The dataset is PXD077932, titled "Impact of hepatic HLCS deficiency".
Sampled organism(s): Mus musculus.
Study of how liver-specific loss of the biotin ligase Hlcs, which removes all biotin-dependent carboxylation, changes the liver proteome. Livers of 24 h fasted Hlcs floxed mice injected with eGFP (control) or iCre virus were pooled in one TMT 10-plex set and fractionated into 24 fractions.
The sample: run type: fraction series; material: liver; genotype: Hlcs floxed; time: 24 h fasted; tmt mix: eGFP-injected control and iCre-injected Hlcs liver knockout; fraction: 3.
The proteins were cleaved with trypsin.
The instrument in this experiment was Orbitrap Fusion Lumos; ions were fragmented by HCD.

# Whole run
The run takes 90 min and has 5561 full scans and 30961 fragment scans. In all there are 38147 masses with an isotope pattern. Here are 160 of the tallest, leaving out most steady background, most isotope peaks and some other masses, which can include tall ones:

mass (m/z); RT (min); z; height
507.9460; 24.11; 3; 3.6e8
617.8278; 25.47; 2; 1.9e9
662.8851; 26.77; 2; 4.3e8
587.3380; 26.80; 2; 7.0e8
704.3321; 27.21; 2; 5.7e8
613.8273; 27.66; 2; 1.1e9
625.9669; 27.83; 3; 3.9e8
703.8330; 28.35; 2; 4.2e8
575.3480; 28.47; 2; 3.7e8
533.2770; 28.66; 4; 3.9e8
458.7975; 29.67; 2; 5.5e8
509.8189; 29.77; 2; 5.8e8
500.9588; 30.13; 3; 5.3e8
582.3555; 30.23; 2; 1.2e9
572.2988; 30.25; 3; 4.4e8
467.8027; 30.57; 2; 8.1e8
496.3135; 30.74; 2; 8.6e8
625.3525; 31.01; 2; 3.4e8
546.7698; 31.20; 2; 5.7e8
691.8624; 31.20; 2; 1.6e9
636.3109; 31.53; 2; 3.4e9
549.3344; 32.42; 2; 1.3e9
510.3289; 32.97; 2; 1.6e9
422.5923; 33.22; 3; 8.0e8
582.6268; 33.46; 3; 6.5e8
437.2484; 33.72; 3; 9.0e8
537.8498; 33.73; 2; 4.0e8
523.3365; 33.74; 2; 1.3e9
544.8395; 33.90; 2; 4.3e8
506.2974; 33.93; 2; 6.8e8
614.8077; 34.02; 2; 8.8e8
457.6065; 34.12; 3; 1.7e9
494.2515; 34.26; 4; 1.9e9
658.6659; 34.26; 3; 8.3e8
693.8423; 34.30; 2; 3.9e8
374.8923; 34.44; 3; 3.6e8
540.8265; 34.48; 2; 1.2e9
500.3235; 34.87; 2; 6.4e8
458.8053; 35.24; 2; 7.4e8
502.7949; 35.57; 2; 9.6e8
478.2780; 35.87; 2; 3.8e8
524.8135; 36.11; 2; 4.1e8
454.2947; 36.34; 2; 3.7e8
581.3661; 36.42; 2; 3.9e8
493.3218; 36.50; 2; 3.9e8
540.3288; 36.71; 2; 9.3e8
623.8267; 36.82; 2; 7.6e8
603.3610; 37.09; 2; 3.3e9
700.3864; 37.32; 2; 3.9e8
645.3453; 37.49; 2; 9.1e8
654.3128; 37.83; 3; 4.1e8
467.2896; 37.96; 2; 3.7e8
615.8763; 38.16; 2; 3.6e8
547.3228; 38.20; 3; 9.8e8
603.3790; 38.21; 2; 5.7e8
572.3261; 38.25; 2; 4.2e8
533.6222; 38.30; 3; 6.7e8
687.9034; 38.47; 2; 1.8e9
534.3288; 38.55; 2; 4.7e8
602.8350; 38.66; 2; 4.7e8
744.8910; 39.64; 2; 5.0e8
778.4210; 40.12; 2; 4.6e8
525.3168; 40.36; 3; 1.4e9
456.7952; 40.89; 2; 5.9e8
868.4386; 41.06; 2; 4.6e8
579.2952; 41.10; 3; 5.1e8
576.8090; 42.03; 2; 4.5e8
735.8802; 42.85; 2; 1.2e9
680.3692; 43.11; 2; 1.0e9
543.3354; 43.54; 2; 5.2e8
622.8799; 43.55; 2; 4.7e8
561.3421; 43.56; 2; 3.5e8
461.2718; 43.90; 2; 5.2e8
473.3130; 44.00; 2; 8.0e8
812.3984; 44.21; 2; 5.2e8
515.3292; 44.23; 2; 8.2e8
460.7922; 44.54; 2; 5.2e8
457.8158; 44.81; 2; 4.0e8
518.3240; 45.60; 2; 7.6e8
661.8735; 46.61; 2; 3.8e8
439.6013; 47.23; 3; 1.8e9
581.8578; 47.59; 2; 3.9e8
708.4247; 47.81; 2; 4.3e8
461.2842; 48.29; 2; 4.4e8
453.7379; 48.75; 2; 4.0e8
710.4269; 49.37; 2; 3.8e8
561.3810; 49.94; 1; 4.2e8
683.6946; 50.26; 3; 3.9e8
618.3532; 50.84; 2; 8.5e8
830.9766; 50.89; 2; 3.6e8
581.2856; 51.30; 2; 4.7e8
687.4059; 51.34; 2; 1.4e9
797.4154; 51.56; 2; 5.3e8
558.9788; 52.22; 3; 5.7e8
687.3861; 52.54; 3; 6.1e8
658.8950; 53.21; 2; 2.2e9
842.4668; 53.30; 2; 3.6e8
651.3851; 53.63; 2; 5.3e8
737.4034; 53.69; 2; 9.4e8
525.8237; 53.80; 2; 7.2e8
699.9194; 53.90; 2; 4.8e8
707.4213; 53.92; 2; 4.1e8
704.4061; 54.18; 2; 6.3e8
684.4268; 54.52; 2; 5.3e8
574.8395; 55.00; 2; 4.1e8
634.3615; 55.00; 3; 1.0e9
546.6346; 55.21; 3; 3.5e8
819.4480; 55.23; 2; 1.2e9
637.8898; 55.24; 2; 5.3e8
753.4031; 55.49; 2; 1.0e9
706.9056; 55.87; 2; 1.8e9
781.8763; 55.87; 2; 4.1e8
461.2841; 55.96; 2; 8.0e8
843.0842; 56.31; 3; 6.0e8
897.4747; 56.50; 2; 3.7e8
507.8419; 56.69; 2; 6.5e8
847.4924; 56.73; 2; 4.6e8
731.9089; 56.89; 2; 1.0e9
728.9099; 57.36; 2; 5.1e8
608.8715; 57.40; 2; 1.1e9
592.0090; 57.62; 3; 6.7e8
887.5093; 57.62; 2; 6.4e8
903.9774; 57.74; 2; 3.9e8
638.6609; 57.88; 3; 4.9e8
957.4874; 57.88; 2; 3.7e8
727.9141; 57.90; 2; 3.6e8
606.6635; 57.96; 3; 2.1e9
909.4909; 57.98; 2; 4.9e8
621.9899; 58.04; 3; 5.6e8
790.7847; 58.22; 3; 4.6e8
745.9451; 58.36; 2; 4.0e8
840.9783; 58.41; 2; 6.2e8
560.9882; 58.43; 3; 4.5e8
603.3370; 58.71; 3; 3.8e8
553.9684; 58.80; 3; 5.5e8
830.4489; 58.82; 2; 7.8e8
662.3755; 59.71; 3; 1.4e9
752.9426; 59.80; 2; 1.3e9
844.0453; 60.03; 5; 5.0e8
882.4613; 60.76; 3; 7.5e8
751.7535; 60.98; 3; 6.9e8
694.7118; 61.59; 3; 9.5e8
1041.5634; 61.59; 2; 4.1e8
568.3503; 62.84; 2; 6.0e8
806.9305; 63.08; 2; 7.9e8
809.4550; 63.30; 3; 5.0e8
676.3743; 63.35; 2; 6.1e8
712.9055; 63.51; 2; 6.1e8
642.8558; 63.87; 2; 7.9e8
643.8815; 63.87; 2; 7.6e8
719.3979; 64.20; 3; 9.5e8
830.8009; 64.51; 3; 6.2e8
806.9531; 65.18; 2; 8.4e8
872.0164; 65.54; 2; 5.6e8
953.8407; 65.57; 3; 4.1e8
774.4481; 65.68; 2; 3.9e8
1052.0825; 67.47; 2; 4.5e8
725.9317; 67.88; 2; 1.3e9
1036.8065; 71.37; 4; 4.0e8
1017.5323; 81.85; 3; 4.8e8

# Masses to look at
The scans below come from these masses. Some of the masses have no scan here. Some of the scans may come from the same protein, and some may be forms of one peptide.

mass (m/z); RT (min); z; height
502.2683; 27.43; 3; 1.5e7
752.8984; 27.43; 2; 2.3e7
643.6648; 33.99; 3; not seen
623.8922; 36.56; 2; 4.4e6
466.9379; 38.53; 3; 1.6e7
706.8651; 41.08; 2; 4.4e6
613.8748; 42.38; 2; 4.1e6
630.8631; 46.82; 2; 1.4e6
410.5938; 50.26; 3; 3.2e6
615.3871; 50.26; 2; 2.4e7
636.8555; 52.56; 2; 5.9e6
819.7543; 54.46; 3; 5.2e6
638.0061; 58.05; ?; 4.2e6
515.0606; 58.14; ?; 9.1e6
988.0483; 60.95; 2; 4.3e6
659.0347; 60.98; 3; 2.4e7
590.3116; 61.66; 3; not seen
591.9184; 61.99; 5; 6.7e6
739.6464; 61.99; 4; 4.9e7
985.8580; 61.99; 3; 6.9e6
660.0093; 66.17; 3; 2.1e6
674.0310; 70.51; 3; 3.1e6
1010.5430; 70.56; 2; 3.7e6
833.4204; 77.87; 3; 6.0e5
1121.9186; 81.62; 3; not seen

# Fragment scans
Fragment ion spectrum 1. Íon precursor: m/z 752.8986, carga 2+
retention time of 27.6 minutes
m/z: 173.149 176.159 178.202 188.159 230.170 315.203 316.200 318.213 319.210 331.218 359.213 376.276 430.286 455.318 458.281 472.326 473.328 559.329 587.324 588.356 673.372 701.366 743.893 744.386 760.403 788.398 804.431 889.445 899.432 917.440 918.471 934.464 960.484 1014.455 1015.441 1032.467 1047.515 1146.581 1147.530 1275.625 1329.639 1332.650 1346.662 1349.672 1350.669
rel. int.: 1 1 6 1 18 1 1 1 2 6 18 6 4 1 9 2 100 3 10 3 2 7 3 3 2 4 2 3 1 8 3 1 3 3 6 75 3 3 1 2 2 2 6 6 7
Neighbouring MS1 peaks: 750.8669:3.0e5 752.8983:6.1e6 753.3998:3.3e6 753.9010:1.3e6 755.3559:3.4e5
Putative peptide: (+229.16)-EVENSEDPK(+229.16)
Conf.: high, 99%
Protein: Vinculin (Vcl, Q64727)
Fragment ions: 230.170 cleaved tag; 331.218 a1; 359.213 b1; 376.276 y1; 430.286 a2; 455.318 y2-H2O; 458.281 b2; 473.328 y2; 559.329 a3; 587.324 b3; 588.356 y3; 673.372 a4; 701.366 b4; 743.893 precursor-H2O++; 744.386 precursor-NH3++; 760.403 a5; 788.398 b5; 804.431 y5; 889.445 a6; 899.432 b6-H2O; 917.440 b6; 918.471 y6; 1014.455 b7-H2O; 1015.441 b7-NH3; 1032.467 b7; 1047.515 y7; 1146.581 y8

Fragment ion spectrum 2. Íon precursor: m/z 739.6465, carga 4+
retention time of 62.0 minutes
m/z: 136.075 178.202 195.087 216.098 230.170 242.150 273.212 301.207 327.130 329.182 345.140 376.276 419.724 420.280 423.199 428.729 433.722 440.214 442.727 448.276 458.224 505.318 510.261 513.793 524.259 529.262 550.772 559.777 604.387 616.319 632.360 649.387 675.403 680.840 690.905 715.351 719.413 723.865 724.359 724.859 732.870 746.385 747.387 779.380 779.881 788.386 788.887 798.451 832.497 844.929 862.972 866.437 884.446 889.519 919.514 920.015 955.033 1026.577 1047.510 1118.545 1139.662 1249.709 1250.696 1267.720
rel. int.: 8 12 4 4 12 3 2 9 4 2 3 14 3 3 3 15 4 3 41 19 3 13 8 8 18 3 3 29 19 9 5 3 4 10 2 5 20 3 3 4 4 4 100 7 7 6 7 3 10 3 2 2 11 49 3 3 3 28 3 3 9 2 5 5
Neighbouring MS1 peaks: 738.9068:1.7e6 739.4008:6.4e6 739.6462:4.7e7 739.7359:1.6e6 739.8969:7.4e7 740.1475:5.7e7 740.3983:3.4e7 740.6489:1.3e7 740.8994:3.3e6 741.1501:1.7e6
Putative peptide: (+229.16)-AFPSDHYAIESQIQLHGLDVEK(+229.16)
Conf.: high, 99%
Protein: Kynureninase (Kynu, Q9CXF0)
Fragment ions: 136.075 imm Y; 195.087 internal HG; 216.098 internal SQ; 230.170 cleaved tag; 242.150 internal QI; 273.212 a1; 301.207 b1; 327.130 internal ESQ-H2O; 329.182 internal SQI; 345.140 internal ESQ; 376.276 y1; 420.280 a2; 423.199 internal HGLD; 433.722 b6-H2O++; 442.727 b6++; 448.276 b2; 458.224 internal IESQ; 505.318 y2; 513.793 y7++; 524.259 b7++; 550.772 b8-H2O++; 559.777 b8++; 604.387 y3; 616.319 b9++; 632.360 b4; 680.840 b10++; 690.905 y10++; 715.351 b11-H2O++; 719.413 y4; 724.359 b11++; 724.859 b11++ isotope; 746.385 b18+++; 747.387 b5; 779.380 b12-H2O++; 779.881 b12-H2O++ isotope; 788.386 b12++; 788.887 b12++ isotope; 798.451 y12++; 832.497 y5; 844.929 b13++; 862.972 y13++; 866.437 b6-H2O; 884.446 b6; 889.519 y6; 919.514 y14++; 920.015 y14++ isotope; 955.033 y15++; 1026.577 y7; 1047.510 b7; 1118.545 b8; 1139.662 y8; 1249.709 y9-H2O; 1250.696 y9-NH3; 1267.720 y9

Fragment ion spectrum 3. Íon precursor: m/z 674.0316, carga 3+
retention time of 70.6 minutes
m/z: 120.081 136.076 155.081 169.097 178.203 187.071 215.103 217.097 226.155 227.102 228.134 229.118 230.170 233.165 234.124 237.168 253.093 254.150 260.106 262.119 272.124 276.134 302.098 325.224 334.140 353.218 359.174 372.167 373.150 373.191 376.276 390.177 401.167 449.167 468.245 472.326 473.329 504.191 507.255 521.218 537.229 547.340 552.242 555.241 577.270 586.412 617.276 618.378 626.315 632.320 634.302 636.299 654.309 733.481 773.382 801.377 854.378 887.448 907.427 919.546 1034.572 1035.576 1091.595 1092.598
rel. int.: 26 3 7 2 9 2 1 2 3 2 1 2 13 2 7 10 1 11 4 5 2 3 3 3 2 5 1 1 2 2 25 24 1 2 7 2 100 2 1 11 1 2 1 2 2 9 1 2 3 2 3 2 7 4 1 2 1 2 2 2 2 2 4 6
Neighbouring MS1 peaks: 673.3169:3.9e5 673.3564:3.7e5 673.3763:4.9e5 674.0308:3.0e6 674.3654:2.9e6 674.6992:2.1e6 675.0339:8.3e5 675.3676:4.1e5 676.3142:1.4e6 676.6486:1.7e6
Putative peptide: NFQMIPGVVDGEFLPK(+229.16)
Conf.: high, 99%
Protein: Carboxylic ester hydrolase (Ces2g, E9PV38)
Fragment ions: 120.081 imm F; 155.081 internal PG; 187.071 internal GE; 215.103 internal VD; 230.170 cleaved tag; 234.124 a2; 237.168 y2++; 254.150 internal PGV; 260.106 internal QM; 262.119 b2; 272.124 internal VDG; 276.134 internal FQ; 302.098 internal DGE; 334.140 internal GEF; 353.218 internal PGVV; 372.167 b3-H2O; 373.150 b3-NH3; 373.191 internal QMI; 376.276 y1; 390.177 b3; 401.167 internal VDGE; 449.167 internal DGEF; 468.245 internal PGVVD; 473.329 y2; 504.191 b4-NH3; 521.218 b4; 586.412 y3; 617.276 b5-NH3; 634.302 b5; 733.481 y4; 887.448 b8; 919.546 y6; 1034.572 y7; 1035.576 y7 isotope

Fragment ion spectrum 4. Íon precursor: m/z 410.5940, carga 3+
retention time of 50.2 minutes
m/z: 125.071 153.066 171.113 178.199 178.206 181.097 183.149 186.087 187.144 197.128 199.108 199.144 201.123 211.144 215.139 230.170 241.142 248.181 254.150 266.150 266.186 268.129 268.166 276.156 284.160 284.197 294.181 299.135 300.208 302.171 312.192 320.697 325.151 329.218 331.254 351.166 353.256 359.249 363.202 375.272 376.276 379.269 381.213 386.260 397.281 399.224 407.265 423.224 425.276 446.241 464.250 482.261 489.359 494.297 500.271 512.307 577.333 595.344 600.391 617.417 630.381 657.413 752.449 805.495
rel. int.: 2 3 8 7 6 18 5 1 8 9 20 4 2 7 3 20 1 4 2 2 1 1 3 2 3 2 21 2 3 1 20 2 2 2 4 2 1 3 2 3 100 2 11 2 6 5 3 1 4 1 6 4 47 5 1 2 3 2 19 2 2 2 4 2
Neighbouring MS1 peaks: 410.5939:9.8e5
Putative peptide: IPTISTQLK(+229.16)
Conf.: high, 99%
Protein: Vinculin (Vcl, Q64727)
Fragment ions: 171.113 internal PT-CO; 181.097 internal PT-H2O; 183.149 a2; 187.144 internal TI-CO; 197.128 internal TI-H2O; 199.108 internal PT; 201.123 internal IS; 211.144 b2; 215.139 internal TI; 230.170 cleaved tag; 284.160 internal TIS-H2O; 284.197 a3; 294.181 b3-H2O; 302.171 internal TIS; 312.192 b3; 359.249 y1-NH3; 376.276 y1; 397.281 a4; 399.224 internal PTIS; 407.265 b4-H2O; 425.276 b4; 489.359 y2; 494.297 b5-H2O; 500.271 internal PTIST; 512.307 b5; 595.344 b6-H2O; 600.391 y3-NH3; 617.417 y3; 805.495 y5

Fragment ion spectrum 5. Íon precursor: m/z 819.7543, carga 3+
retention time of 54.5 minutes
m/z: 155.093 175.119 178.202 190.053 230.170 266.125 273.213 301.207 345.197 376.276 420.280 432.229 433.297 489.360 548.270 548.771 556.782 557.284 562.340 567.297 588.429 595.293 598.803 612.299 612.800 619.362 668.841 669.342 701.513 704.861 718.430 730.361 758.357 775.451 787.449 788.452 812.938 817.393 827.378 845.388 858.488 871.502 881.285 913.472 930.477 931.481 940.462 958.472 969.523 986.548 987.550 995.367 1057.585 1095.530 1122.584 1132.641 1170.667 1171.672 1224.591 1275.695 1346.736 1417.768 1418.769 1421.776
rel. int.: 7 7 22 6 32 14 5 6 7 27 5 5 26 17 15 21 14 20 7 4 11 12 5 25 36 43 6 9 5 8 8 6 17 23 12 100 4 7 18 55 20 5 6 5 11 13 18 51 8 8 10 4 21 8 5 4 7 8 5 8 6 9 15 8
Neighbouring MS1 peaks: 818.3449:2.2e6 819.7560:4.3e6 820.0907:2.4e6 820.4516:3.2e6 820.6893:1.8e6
Putative peptide: (+229.16)-DSYYSIHQIAQM(+15.99)GVGEGK(+229.16)
Conf.: high, 99%
Protein: Cysteine protease ATG4B (Atg4b, Q8BGE6)
Fragment ions: 230.170 cleaved tag; 345.197 b1; 376.276 y1; 432.229 b2; 433.297 y2; 548.270 b7++; 548.771 b7++ isotope; 562.340 y3; 567.297 a3; 595.293 b3; 612.299 b8++; 612.800 b8++ isotope; 619.362 y4; 668.841 b9++; 669.342 b9++ isotope; 718.430 y5; 730.361 a4; 758.357 b4; 775.451 y6; 817.393 a5; 827.378 b5-H2O; 845.388 b5; 858.488 y7-CH4SO; 930.477 a6; 931.481 a6 isotope; 940.462 b6-H2O; 958.472 b6; 986.548 y8-CH4SO; 1057.585 y9-CH4SO; 1095.530 b7; 1170.667 y10-CH4SO; 1171.672 y10-CH4SO isotope

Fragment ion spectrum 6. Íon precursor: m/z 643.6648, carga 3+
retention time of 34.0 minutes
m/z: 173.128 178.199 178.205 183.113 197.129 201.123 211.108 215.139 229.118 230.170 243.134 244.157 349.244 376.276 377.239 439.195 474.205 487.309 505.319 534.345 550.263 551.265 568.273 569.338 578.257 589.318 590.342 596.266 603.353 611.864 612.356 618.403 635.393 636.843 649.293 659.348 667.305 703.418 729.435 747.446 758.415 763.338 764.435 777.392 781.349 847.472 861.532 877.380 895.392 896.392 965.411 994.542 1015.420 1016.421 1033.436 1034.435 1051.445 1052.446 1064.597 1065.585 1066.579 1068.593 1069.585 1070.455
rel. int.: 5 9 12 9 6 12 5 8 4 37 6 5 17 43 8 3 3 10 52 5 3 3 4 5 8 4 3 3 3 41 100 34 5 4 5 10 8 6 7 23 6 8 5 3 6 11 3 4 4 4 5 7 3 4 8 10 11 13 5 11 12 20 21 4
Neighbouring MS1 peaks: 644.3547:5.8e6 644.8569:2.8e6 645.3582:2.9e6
Putative peptide: EVETHANNSSIELEK(+229.16)
Conf.: high, 99%
Protein: Serine/threonine-protein kinase TAO3 (Taok3, Q8BYC6)
Fragment ions: 201.123 a2; 211.108 b2-H2O; 229.118 b2; 230.170 cleaved tag; 244.157 y2-H2O++; 376.276 y1; 439.195 b8-H2O++; 487.309 y2-H2O; 505.319 y2; 568.273 a5; 578.257 b5-H2O; 596.266 b5; 618.403 y3; 649.293 b6-H2O; 667.305 b6; 729.435 y4-H2O; 747.446 y4; 763.338 b7-H2O; 781.349 b7; 877.380 b8-H2O; 895.392 b8; 896.392 b8 isotope; 1051.445 b10-H2O; 1052.446 b10-H2O isotope

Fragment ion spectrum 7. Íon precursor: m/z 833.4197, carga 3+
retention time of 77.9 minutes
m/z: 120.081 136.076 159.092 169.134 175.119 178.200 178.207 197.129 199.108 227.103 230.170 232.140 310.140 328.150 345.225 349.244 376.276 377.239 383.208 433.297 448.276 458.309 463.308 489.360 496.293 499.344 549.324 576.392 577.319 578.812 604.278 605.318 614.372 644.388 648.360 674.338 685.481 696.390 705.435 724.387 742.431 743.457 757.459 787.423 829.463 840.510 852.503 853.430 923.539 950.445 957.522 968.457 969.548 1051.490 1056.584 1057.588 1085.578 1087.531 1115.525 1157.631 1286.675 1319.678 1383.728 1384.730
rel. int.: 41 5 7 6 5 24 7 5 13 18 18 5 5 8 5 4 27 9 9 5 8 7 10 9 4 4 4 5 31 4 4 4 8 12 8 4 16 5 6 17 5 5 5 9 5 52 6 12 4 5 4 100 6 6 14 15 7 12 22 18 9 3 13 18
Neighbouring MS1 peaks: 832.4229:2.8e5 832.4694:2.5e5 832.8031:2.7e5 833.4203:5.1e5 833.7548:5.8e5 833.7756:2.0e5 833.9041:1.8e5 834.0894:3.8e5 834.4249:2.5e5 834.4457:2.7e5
Putative peptide: (+229.16)-FAEFEDFPETSEPVWILGR
Conf.: high, 99%
Protein: Cysteine protease ATG4B (Atg4b, Q8BGE6)
Fragment ions: 120.081 imm F; 159.092 imm W; 169.134 internal PV-CO; 175.119 y1; 197.129 internal PV; 199.108 internal PE-CO; 227.103 internal PE; 230.170 cleaved tag; 232.140 y2; 310.140 internal PET-H2O; 328.150 internal PET; 345.225 y3; 349.244 a1; 377.239 b1; 383.208 internal PVW; 448.276 b2; 458.309 y4; 496.293 internal PVWI; 549.324 a3; 577.319 b3; 644.388 y5; 696.390 a4; 724.387 b4; 743.457 y6; 840.510 y7; 853.430 b5; 950.445 b6-H2O; 968.457 b6; 969.548 y8; 1056.584 y9; 1057.588 y9 isotope; 1087.531 a7; 1115.525 b7; 1157.631 y10; 1286.675 y11; 1383.728 y12; 1384.730 y12 isotope

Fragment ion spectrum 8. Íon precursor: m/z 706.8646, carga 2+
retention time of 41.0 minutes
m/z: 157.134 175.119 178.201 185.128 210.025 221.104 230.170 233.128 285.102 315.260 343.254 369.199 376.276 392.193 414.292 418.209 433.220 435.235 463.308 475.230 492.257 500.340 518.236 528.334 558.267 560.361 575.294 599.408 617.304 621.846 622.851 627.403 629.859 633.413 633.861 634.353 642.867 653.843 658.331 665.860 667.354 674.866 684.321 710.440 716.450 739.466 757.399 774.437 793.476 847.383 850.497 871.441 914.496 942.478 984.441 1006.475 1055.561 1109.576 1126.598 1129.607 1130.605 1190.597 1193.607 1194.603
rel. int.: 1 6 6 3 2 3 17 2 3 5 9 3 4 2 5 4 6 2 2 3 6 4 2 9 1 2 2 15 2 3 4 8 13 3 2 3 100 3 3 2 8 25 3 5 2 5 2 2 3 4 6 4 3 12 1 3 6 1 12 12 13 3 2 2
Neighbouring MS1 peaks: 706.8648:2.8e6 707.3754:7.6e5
Putative peptide: (+229.16)-LANVM(+15.99)M(+15.99)GPYR
Conf.: high, 99%
Protein: Vinculin (Vcl, Q64727)
Fragment ions: 175.119 y1; 230.170 cleaved tag; 315.260 a1; 343.254 b1; 414.292 b2; 418.209 y3-NH3; 435.235 y3; 475.230 y4-NH3; 492.257 y4; 500.340 a3; 528.334 b3; 575.294 y5-CH4SO; 599.408 a4; 627.403 b4; 674.866 precursor-CH4SO++; 710.440 b5-CH4SO; 774.437 b5; 914.496 b7-CH4SO; 1006.475 y9-CH4SO

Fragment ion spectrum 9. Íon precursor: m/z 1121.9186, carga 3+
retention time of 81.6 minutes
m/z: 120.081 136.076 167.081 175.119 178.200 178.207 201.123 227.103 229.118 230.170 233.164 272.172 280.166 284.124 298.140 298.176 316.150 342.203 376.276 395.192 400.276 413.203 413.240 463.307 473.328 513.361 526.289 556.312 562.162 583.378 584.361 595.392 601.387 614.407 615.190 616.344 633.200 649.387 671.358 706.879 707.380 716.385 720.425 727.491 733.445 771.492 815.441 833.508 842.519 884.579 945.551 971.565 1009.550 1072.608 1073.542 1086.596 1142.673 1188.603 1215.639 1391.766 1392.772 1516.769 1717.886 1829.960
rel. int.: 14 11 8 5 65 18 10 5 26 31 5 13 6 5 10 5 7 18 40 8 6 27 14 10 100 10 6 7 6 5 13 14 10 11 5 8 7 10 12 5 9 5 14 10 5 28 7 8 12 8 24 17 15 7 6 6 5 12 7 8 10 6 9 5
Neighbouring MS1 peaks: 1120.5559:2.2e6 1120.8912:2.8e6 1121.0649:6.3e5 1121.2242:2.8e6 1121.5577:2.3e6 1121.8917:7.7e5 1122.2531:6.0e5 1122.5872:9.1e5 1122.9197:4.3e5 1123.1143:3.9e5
Putative peptide: DLPSIDLSLVSEDDDAIYFLGNSLGLQPK(+229.16)
Conf.: fairly high, 90%
Protein: Kynureninase (Kynu, Q9CXF0)
Fragment ions: 120.081 imm F; 136.076 imm Y; 201.123 a2; 229.118 b2; 230.170 cleaved tag; 298.140 internal SID-H2O; 298.176 a3; 316.150 internal SID; 342.203 internal IDL; 376.276 y1; 395.192 b4-H2O; 413.203 b4; 473.328 y2; 526.289 b5; 583.378 y3-H2O; 584.361 y3-NH3; 601.387 y3; 771.492 y5; 884.579 y6; 1142.673 y9

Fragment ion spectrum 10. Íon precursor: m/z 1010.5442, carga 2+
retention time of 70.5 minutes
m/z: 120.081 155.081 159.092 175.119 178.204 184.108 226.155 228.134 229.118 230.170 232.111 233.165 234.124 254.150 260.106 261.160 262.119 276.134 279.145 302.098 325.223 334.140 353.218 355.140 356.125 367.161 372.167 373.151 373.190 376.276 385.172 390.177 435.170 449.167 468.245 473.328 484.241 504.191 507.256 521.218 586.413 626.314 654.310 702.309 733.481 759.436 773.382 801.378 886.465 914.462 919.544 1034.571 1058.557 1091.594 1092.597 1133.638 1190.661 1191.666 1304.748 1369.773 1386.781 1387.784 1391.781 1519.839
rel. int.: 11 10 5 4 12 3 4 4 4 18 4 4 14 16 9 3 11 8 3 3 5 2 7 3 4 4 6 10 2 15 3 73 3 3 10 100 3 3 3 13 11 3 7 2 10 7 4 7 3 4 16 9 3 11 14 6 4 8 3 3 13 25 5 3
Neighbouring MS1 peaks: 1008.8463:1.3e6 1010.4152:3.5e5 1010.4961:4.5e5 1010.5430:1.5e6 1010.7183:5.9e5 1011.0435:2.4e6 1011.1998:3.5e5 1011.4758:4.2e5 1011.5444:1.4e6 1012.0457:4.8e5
Same neutral mass as scan 3, in a different charge state and at about the same time. Shared peaks include scan 3's b3, b4, y1, y2, y3, y4, y6 and y7.
Putative peptide: NFQMIPGVVDGEFLPK(+229.16)
Conf.: high, 99%
Protein: Carboxylic ester hydrolase (Ces2g, E9PV38)
Fragment ions: 120.081 imm F; 155.081 internal PG; 230.170 cleaved tag; 232.111 internal QM-CO; 233.165 internal FL-CO; 234.124 a2; 254.150 internal PGV; 260.106 internal QM; 261.160 internal FL; 262.119 b2; 276.134 internal FQ; 302.098 internal DGE; 334.140 internal GEF; 353.218 internal PGVV; 372.167 b3-H2O; 373.151 b3-NH3; 373.190 internal QMI; 376.276 y1; 390.177 b3; 449.167 internal DGEF; 468.245 internal PGVVD; 473.328 y2; 504.191 b4-NH3; 521.218 b4; 586.413 y3; 733.481 y4; 919.544 y6; 1034.571 y7; 1133.638 y8; 1386.781 y11

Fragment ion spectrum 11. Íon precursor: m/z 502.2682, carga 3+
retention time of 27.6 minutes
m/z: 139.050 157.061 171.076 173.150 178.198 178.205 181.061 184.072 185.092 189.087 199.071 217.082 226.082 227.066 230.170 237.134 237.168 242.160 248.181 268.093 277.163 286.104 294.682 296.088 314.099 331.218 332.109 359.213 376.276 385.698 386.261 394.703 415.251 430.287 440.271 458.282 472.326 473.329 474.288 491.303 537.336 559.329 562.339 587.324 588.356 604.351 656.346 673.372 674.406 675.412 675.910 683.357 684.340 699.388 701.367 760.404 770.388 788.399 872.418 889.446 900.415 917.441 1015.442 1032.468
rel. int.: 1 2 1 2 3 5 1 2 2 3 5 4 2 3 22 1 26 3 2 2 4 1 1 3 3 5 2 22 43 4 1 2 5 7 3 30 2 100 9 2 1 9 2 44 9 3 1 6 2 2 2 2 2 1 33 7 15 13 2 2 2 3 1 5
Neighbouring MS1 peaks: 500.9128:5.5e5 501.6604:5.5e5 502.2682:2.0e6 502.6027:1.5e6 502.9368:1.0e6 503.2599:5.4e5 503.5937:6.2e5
Same neutral mass as scan 1, in a different charge state and at about the same time. The peaks in common include scan 1's b3, b4, b5, b6, b7, y1, y2 and y3.
Putative peptide: (+229.16)-EVENSEDPK(+229.16)
Conf.: high, 99%
Protein: Vinculin (Vcl, Q64727)
Fragment ions: 189.087 internal SE-CO; 199.071 internal SE-H2O; 217.082 internal SE; 230.170 cleaved tag; 237.168 y2++; 294.682 y3++; 314.099 internal SED-H2O; 331.218 a1; 332.109 internal SED; 359.213 b1; 376.276 y1; 430.287 a2; 440.271 b2-H2O; 458.282 b2; 473.329 y2; 559.329 a3; 587.324 b3; 588.356 y3; 673.372 a4; 683.357 b4-H2O; 684.340 b4-NH3; 699.388 y4-H2O; 701.367 b4; 760.404 a5; 770.388 b5-H2O; 788.399 b5; 889.446 a6; 900.415 b6-NH3; 917.441 b6; 1015.442 b7-NH3; 1032.468 b7

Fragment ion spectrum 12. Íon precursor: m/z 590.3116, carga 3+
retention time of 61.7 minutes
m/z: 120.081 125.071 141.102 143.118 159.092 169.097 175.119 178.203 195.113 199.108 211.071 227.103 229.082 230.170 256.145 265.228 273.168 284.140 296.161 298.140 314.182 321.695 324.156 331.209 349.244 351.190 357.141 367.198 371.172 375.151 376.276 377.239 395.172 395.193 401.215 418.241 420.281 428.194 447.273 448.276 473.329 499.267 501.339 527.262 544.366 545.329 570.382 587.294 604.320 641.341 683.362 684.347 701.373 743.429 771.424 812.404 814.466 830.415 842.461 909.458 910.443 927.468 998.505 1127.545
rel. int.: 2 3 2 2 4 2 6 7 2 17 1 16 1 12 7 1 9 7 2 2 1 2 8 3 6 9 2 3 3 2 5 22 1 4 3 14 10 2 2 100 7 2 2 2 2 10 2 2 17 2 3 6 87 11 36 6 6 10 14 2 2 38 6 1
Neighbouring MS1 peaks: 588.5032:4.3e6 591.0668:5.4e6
Putative peptide: (+229.16)-FAPPEAPEPWSGVR
Conf.: high, 99%
Protein: Carboxylic ester hydrolase (Ces2g, E9PV38) (or a close relative)
Fragment ions: 120.081 imm F; 141.102 internal AP-CO; 159.092 imm W; 169.097 internal AP; 175.119 y1; 195.113 internal PP; 199.108 internal PE-CO; 227.103 internal PE; 230.170 cleaved tag; 256.145 internal PW-CO; 284.140 internal PW; 298.140 internal PEA; 314.182 y3-NH3; 324.156 internal PPE; 331.209 y3; 349.244 a1; 351.190 y6++; 371.172 internal PWS; 377.239 b1; 395.193 internal APPE; 401.215 y4-NH3; 418.241 y4; 420.281 a2; 428.194 internal PWSG; 448.276 b2; 527.262 internal PWSGV; 545.329 b3; 587.294 y5-NH3; 604.320 y5; 683.362 y6-H2O; 684.347 y6-NH3; 701.373 y6; 743.429 a5; 771.424 b5; 812.404 y7-H2O; 814.466 a6; 830.415 y7; 842.461 b6; 909.458 y8-H2O; 910.443 y8-NH3; 927.468 y8; 998.505 y9; 1127.545 y10

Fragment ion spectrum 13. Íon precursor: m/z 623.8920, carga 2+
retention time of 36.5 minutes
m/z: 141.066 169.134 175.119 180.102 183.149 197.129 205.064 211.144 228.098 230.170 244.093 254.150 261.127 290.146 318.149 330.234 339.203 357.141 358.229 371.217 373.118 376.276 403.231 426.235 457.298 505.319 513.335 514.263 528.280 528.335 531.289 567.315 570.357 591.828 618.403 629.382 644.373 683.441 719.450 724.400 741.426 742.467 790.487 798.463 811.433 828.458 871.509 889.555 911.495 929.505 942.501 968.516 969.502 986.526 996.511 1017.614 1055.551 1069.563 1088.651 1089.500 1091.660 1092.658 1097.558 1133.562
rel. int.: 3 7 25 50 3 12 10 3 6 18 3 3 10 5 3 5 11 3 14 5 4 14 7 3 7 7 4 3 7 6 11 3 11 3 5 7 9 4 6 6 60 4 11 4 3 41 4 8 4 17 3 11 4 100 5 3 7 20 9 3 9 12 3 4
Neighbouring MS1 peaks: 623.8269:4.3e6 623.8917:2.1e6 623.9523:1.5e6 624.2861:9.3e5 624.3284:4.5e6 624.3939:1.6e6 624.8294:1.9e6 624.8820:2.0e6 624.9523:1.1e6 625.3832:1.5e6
Putative peptide: (+229.16)-QVATIEK(+229.16)
Conf.: fairly high, 90%
Protein: Serine/threonine-protein kinase TAO3 (Taok3, Q8BYC6)
Fragment ions: 230.170 cleaved tag; 330.234 a1; 358.229 b1; 376.276 y1; 457.298 b2; 505.319 y2; 528.335 b3; 618.403 y3; 629.382 b4; 719.450 y4; 742.467 b5; 790.487 y5; 871.509 b6; 889.555 y6

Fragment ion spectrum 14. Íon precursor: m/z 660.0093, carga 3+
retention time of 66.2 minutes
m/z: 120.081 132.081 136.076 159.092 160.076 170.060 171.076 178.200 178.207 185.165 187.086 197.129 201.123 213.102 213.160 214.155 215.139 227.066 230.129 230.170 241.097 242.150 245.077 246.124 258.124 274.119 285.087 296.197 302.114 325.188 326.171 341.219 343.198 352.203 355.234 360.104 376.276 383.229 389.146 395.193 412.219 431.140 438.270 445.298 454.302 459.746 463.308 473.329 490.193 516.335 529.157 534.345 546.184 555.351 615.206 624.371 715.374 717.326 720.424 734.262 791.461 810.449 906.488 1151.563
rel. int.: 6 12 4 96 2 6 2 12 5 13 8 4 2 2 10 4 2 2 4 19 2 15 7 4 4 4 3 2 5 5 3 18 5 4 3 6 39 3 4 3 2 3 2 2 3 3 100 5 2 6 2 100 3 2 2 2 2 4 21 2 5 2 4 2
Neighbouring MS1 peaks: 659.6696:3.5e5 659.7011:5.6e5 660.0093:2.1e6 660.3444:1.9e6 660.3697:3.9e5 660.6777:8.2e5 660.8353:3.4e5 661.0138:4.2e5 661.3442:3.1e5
Putative peptide: VLQLTSWDEDAWASK(+229.16)
Conf.: high, 99%
Protein: Vinculin (Vcl, Q64727)
Fragment ions: 159.092 imm W; 185.165 a2; 197.129 internal LT-H2O; 213.160 b2; 214.155 internal LQ-CO; 215.139 internal LT; 227.066 internal DE-H2O; 230.129 internal AW-CO; 230.170 cleaved tag; 242.150 internal LQ; 245.077 internal DE; 246.124 internal SW-CO; 258.124 internal AW; 274.119 internal SW; 302.114 internal WD; 325.188 internal QLT-H2O; 341.219 b3; 343.198 internal QLT; 352.203 y4-NH3++; 355.234 internal LQL; 360.104 internal DED; 376.276 y1; 389.146 internal SWD; 431.140 internal DEDA; 445.298 y2-H2O; 454.302 b4; 463.308 y2; 490.193 internal TSWD; 516.335 y3-H2O; 534.345 y3; 546.184 internal WDED; 555.351 b5; 624.371 b6-H2O; 720.424 y4; 791.461 y5; 810.449 b7-H2O; 906.488 y6

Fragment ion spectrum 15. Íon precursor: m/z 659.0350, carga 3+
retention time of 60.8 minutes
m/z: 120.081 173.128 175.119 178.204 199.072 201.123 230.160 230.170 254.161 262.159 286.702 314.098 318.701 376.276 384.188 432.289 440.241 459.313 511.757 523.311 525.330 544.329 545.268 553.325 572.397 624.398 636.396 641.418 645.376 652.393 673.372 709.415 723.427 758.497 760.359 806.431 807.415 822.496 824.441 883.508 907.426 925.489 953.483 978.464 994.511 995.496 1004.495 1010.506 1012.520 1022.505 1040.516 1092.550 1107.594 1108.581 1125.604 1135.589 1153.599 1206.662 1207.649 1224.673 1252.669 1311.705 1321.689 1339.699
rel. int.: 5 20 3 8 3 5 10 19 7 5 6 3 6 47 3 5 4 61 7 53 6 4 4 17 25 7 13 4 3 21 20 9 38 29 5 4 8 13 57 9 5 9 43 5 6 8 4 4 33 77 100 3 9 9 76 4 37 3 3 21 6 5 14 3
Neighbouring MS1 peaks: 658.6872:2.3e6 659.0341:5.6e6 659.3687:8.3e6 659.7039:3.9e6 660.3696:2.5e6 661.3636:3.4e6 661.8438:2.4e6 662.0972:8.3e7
Putative peptide: RPWIVGDESIVSLM(+15.99)K(+229.16)
Conf.: high, 99%
Protein: Kynureninase (Kynu, Q9CXF0)
Fragment ions: 173.128 internal SI-CO; 201.123 internal SI; 230.160 y2-CH4SO++; 230.170 cleaved tag; 254.161 b2; 262.159 y2++; 286.702 y3-CH4SO++; 318.701 y3++; 376.276 y1; 440.241 b3; 459.313 y2-CH4SO; 511.757 b9-H2O++; 523.311 y2; 525.330 a4; 553.325 b4; 572.397 y3-CH4SO; 624.398 a5; 636.396 y3; 652.393 b5; 709.415 b6; 723.427 y4; 758.497 y5-CH4SO; 806.431 b7-H2O; 807.415 b7-NH3; 822.496 y5; 824.441 b7; 925.489 a8; 953.483 b8; 1012.520 a9; 1022.505 b9-H2O; 1040.516 b9; 1125.604 a10; 1135.589 b10-H2O; 1153.599 b10; 1224.673 a11; 1252.669 b11; 1311.705 a12; 1321.689 b12-H2O; 1339.699 b12

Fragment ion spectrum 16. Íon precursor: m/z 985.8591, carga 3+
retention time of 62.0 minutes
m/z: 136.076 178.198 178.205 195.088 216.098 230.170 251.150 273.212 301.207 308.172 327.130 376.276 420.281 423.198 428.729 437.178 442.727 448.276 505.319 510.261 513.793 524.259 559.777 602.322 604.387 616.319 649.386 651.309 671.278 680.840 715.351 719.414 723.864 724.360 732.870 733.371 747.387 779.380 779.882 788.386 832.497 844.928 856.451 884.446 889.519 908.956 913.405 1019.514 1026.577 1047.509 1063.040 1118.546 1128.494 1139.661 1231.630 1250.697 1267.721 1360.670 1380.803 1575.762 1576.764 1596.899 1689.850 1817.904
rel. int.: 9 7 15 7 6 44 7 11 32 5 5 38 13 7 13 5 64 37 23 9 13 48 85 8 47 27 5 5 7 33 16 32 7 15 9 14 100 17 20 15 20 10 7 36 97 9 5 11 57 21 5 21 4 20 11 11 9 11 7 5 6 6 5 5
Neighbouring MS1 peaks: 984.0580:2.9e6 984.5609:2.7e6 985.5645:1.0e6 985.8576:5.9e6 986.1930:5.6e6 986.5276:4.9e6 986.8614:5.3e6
Same neutral mass as scan 2, in a different charge state and at about the same time. Recurring here: scan 2's y3, y4, y5, y6, y7, y7++, y8 and y9.
Putative peptide: (+229.16)-AFPSDHYAIESQIQLHGLDVEK(+229.16)
Conf.: high, 99%
Protein: Kynureninase (Kynu, Q9CXF0)
Fragment ions: 136.076 imm Y; 195.088 internal HG; 216.098 internal SQ; 230.170 cleaved tag; 251.150 internal LH; 273.212 a1; 301.207 b1; 308.172 internal LHG; 376.276 y1; 420.281 a2; 423.198 internal HGLD; 437.178 internal PSDH; 442.727 b6++; 448.276 b2; 505.319 y2; 513.793 y7++; 524.259 b7++; 559.777 b8++; 604.387 y3; 616.319 b9++; 671.278 internal PSDHYA; 680.840 b10++; 715.351 b11-H2O++; 719.414 y4; 724.360 b11++; 747.387 b5; 779.380 b12-H2O++; 779.882 b12-H2O++ isotope; 788.386 b12++; 832.497 y5; 844.928 b13++; 856.451 a6; 884.446 b6; 889.519 y6; 908.956 b14++; 1019.514 a7; 1026.577 y7; 1047.509 b7; 1118.546 b8; 1139.661 y8; 1231.630 b9; 1250.697 y9-NH3; 1267.721 y9; 1360.670 b10; 1380.803 y10; 1575.762 b12; 1576.764 b12 isotope

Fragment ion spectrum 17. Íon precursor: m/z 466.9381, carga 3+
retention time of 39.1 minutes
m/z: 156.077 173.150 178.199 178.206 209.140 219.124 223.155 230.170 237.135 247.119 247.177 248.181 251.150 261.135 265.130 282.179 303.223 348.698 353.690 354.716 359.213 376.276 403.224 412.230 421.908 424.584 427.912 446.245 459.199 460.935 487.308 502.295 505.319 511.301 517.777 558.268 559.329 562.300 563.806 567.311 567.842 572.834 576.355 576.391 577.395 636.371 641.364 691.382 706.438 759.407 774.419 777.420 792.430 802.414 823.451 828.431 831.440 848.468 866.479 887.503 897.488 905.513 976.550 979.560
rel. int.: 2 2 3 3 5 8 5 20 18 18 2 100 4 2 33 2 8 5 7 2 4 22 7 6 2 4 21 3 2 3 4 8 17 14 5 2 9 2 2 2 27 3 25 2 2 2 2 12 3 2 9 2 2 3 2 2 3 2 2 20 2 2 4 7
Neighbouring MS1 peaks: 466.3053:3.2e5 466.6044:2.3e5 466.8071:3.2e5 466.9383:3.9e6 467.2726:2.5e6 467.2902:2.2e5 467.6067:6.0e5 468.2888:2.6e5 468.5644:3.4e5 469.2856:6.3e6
Putative peptide: unknown

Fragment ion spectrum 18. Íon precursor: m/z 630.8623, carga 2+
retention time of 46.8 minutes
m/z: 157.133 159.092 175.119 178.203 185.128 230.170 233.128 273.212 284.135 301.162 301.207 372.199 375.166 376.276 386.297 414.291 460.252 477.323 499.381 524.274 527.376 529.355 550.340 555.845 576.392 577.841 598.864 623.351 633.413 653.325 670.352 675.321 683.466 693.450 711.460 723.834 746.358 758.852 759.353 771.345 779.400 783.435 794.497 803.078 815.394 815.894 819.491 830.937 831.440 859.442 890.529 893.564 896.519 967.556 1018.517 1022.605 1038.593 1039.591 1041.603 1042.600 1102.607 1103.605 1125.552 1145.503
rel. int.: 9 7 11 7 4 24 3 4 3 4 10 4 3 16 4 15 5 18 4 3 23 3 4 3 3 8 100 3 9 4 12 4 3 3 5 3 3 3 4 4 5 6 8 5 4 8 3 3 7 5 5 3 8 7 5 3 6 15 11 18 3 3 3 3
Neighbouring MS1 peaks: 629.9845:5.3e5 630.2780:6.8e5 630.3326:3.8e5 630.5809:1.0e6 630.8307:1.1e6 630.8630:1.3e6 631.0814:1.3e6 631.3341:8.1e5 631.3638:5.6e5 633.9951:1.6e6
Putative peptide: (+229.16)-ALLPSM(+15.99)VER
Conf.: high, 98%
Protein: Dehydrogenase/reductase SDR family member 7B (Dhrs7b, Q99J47)
Fragment ions: 175.119 y1; 230.170 cleaved tag; 273.212 a1; 301.207 b1; 386.297 a2; 414.291 b2; 499.381 a3; 527.376 b3; 598.864 precursor-CH4SO++; 670.352 y6-CH4SO; 683.466 a5; 693.450 b5-H2O; 711.460 b5; 783.435 y7-CH4SO; 794.497 b6-CH4SO; 893.564 b7-CH4SO; 896.519 y8-CH4SO; 1022.605 b8-CH4SO

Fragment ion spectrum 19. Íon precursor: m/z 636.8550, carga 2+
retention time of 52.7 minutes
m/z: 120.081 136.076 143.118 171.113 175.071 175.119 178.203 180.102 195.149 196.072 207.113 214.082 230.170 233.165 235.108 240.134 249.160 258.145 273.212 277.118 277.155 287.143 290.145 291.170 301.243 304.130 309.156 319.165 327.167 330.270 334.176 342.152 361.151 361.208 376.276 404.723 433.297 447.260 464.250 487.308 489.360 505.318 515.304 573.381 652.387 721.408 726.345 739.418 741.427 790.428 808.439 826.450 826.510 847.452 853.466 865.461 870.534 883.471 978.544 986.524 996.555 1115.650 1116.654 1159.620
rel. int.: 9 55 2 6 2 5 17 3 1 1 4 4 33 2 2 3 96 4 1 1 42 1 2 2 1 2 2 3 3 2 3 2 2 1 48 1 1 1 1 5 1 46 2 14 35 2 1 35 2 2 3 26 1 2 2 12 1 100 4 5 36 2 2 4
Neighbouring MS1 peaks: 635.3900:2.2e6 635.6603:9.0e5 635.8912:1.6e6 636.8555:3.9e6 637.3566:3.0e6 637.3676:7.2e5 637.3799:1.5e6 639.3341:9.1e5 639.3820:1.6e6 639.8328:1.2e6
Putative peptide: IYIGSSFEK(+229.16)
Conf.: high, 99%
Protein: Carboxypeptidase B2 (Cpb2, Q9JHH6)
Fragment ions: 120.081 imm F; 136.076 imm Y; 143.118 internal IG-CO; 171.113 internal IG; 175.071 internal SS; 207.113 internal SF-CO; 230.170 cleaved tag; 235.108 internal SF; 240.134 internal IGS-H2O; 249.160 a2; 258.145 internal IGS; 277.118 internal FE; 277.155 b2; 334.176 internal YIG; 361.208 y4-H2O++; 376.276 y1; 404.723 y5-H2O++; 447.260 b4; 487.308 y2-H2O; 505.318 y2; 652.387 y3; 721.408 y4-H2O; 739.418 y4; 808.439 y5-H2O; 826.450 y5; 865.461 y6-H2O; 883.471 y6; 978.544 y7-H2O; 996.555 y7; 1159.620 y8

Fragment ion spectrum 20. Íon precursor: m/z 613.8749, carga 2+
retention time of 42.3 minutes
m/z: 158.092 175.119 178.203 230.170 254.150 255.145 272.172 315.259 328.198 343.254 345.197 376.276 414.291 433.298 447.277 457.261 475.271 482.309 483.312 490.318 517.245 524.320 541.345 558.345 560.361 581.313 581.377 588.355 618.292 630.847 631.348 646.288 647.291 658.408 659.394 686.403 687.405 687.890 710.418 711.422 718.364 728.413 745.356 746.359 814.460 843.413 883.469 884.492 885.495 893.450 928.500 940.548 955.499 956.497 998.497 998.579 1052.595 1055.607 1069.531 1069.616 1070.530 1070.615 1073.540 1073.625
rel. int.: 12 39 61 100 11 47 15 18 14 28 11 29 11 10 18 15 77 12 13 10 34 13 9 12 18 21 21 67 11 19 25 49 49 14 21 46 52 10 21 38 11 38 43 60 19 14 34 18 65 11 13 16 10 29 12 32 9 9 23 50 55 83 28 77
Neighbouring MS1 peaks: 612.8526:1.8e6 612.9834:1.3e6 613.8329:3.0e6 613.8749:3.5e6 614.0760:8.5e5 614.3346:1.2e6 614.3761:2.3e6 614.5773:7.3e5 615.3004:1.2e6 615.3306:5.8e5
Putative peptide: (+229.16)-LASGQPVGLR
Conf.: fairly high, 90%
Protein: Glutamine--tRNA ligase (Qars1, Q8BML9)
Fragment ions: 158.092 y1-NH3; 175.119 y1; 230.170 cleaved tag; 315.259 a1; 328.198 y3-NH3; 343.254 b1; 414.291 b2; 483.312 b3-H2O; 524.320 y5-NH3; 541.345 y5; 558.345 b4; 658.408 a5; 686.403 b5; 884.492 y9
Further peaks fit a co-eluting peptide: (+229.16)-DGDEVPLPR, charge 2, m/z 613.83; its peaks: 272.172 y2; 482.309 y4; 517.245 b3; 581.377 y5; 646.288 b4; 710.418 y6; 745.356 b5; 955.499 b7

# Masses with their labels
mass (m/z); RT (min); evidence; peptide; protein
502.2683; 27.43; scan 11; (+229.16)-EVENSEDPK(+229.16); Vcl
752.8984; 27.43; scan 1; (+229.16)-EVENSEDPK(+229.16); Vcl
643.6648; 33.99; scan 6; EVETHANNSSIELEK(+229.16); Taok3
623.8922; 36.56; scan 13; (+229.16)-QVATIEK(+229.16); Taok3
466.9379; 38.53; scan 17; no label; -
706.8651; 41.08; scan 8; (+229.16)-LANVM(+15.99)M(+15.99)GPYR; Vcl
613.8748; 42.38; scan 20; (+229.16)-LASGQPVGLR; Qars1
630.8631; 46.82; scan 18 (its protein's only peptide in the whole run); (+229.16)-ALLPSM(+15.99)VER; Dhrs7b (rests on one peptide)
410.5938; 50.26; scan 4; IPTISTQLK(+229.16); Vcl
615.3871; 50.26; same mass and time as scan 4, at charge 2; IPTISTQLK(+229.16); Vcl
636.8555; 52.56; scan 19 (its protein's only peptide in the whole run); IYIGSSFEK(+229.16); Cpb2 (rests on one peptide)
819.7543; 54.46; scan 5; (+229.16)-DSYYSIHQIAQM(+15.99)GVGEGK(+229.16); Atg4b
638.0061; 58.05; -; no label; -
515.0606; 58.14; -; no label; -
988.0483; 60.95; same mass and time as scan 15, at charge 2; RPWIVGDESIVSLM(+15.99)K(+229.16); Kynu
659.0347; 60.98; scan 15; RPWIVGDESIVSLM(+15.99)K(+229.16); Kynu
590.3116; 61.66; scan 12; (+229.16)-FAPPEAPEPWSGVR; Ces2g (or a close relative)
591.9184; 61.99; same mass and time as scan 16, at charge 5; (+229.16)-AFPSDHYAIESQIQLHGLDVEK(+229.16); Kynu
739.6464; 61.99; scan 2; (+229.16)-AFPSDHYAIESQIQLHGLDVEK(+229.16); Kynu
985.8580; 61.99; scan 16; (+229.16)-AFPSDHYAIESQIQLHGLDVEK(+229.16); Kynu
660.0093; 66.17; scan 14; VLQLTSWDEDAWASK(+229.16); Vcl
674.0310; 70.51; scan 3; NFQMIPGVVDGEFLPK(+229.16); Ces2g
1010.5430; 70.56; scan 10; NFQMIPGVVDGEFLPK(+229.16); Ces2g
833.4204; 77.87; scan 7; (+229.16)-FAEFEDFPETSEPVWILGR; Atg4b
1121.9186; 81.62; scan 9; DLPSIDLSLVSEDDDAIYFLGNSLGLQPK(+229.16); Kynu

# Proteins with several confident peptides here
- Scans 1, 4, 8, 11 and 14: 4 peptides of Vinculin (Vcl, Q64727). These scans cover residues 247-261, 529-538, 770-778 and 988-996 of its 1066 residues.
- Scans 2, 9, 15 and 16: 3 peptides of Kynureninase (Kynu, Q9CXF0). These scans cover residues 53-81, 107-121 and 164-185 of its 464 residues.
- Scans 3, 10 and 12: 2 peptides of Carboxylic ester hydrolase (Ces2g, E9PV38). These scans cover residues 75-88 and 307-322 of its 560 residues. 1 of the peptides could also come from a close relative.
- Scans 5 and 7: 2 peptides of Cysteine protease ATG4B (Atg4b, Q8BGE6). These scans cover residues 13-31 and 120-137 of its 393 residues.
- Scans 6 and 13: 2 peptides of Serine/threonine-protein kinase TAO3 (Taok3, Q8BYC6). These scans cover residues 496-510 and 515-521 of its 898 residues.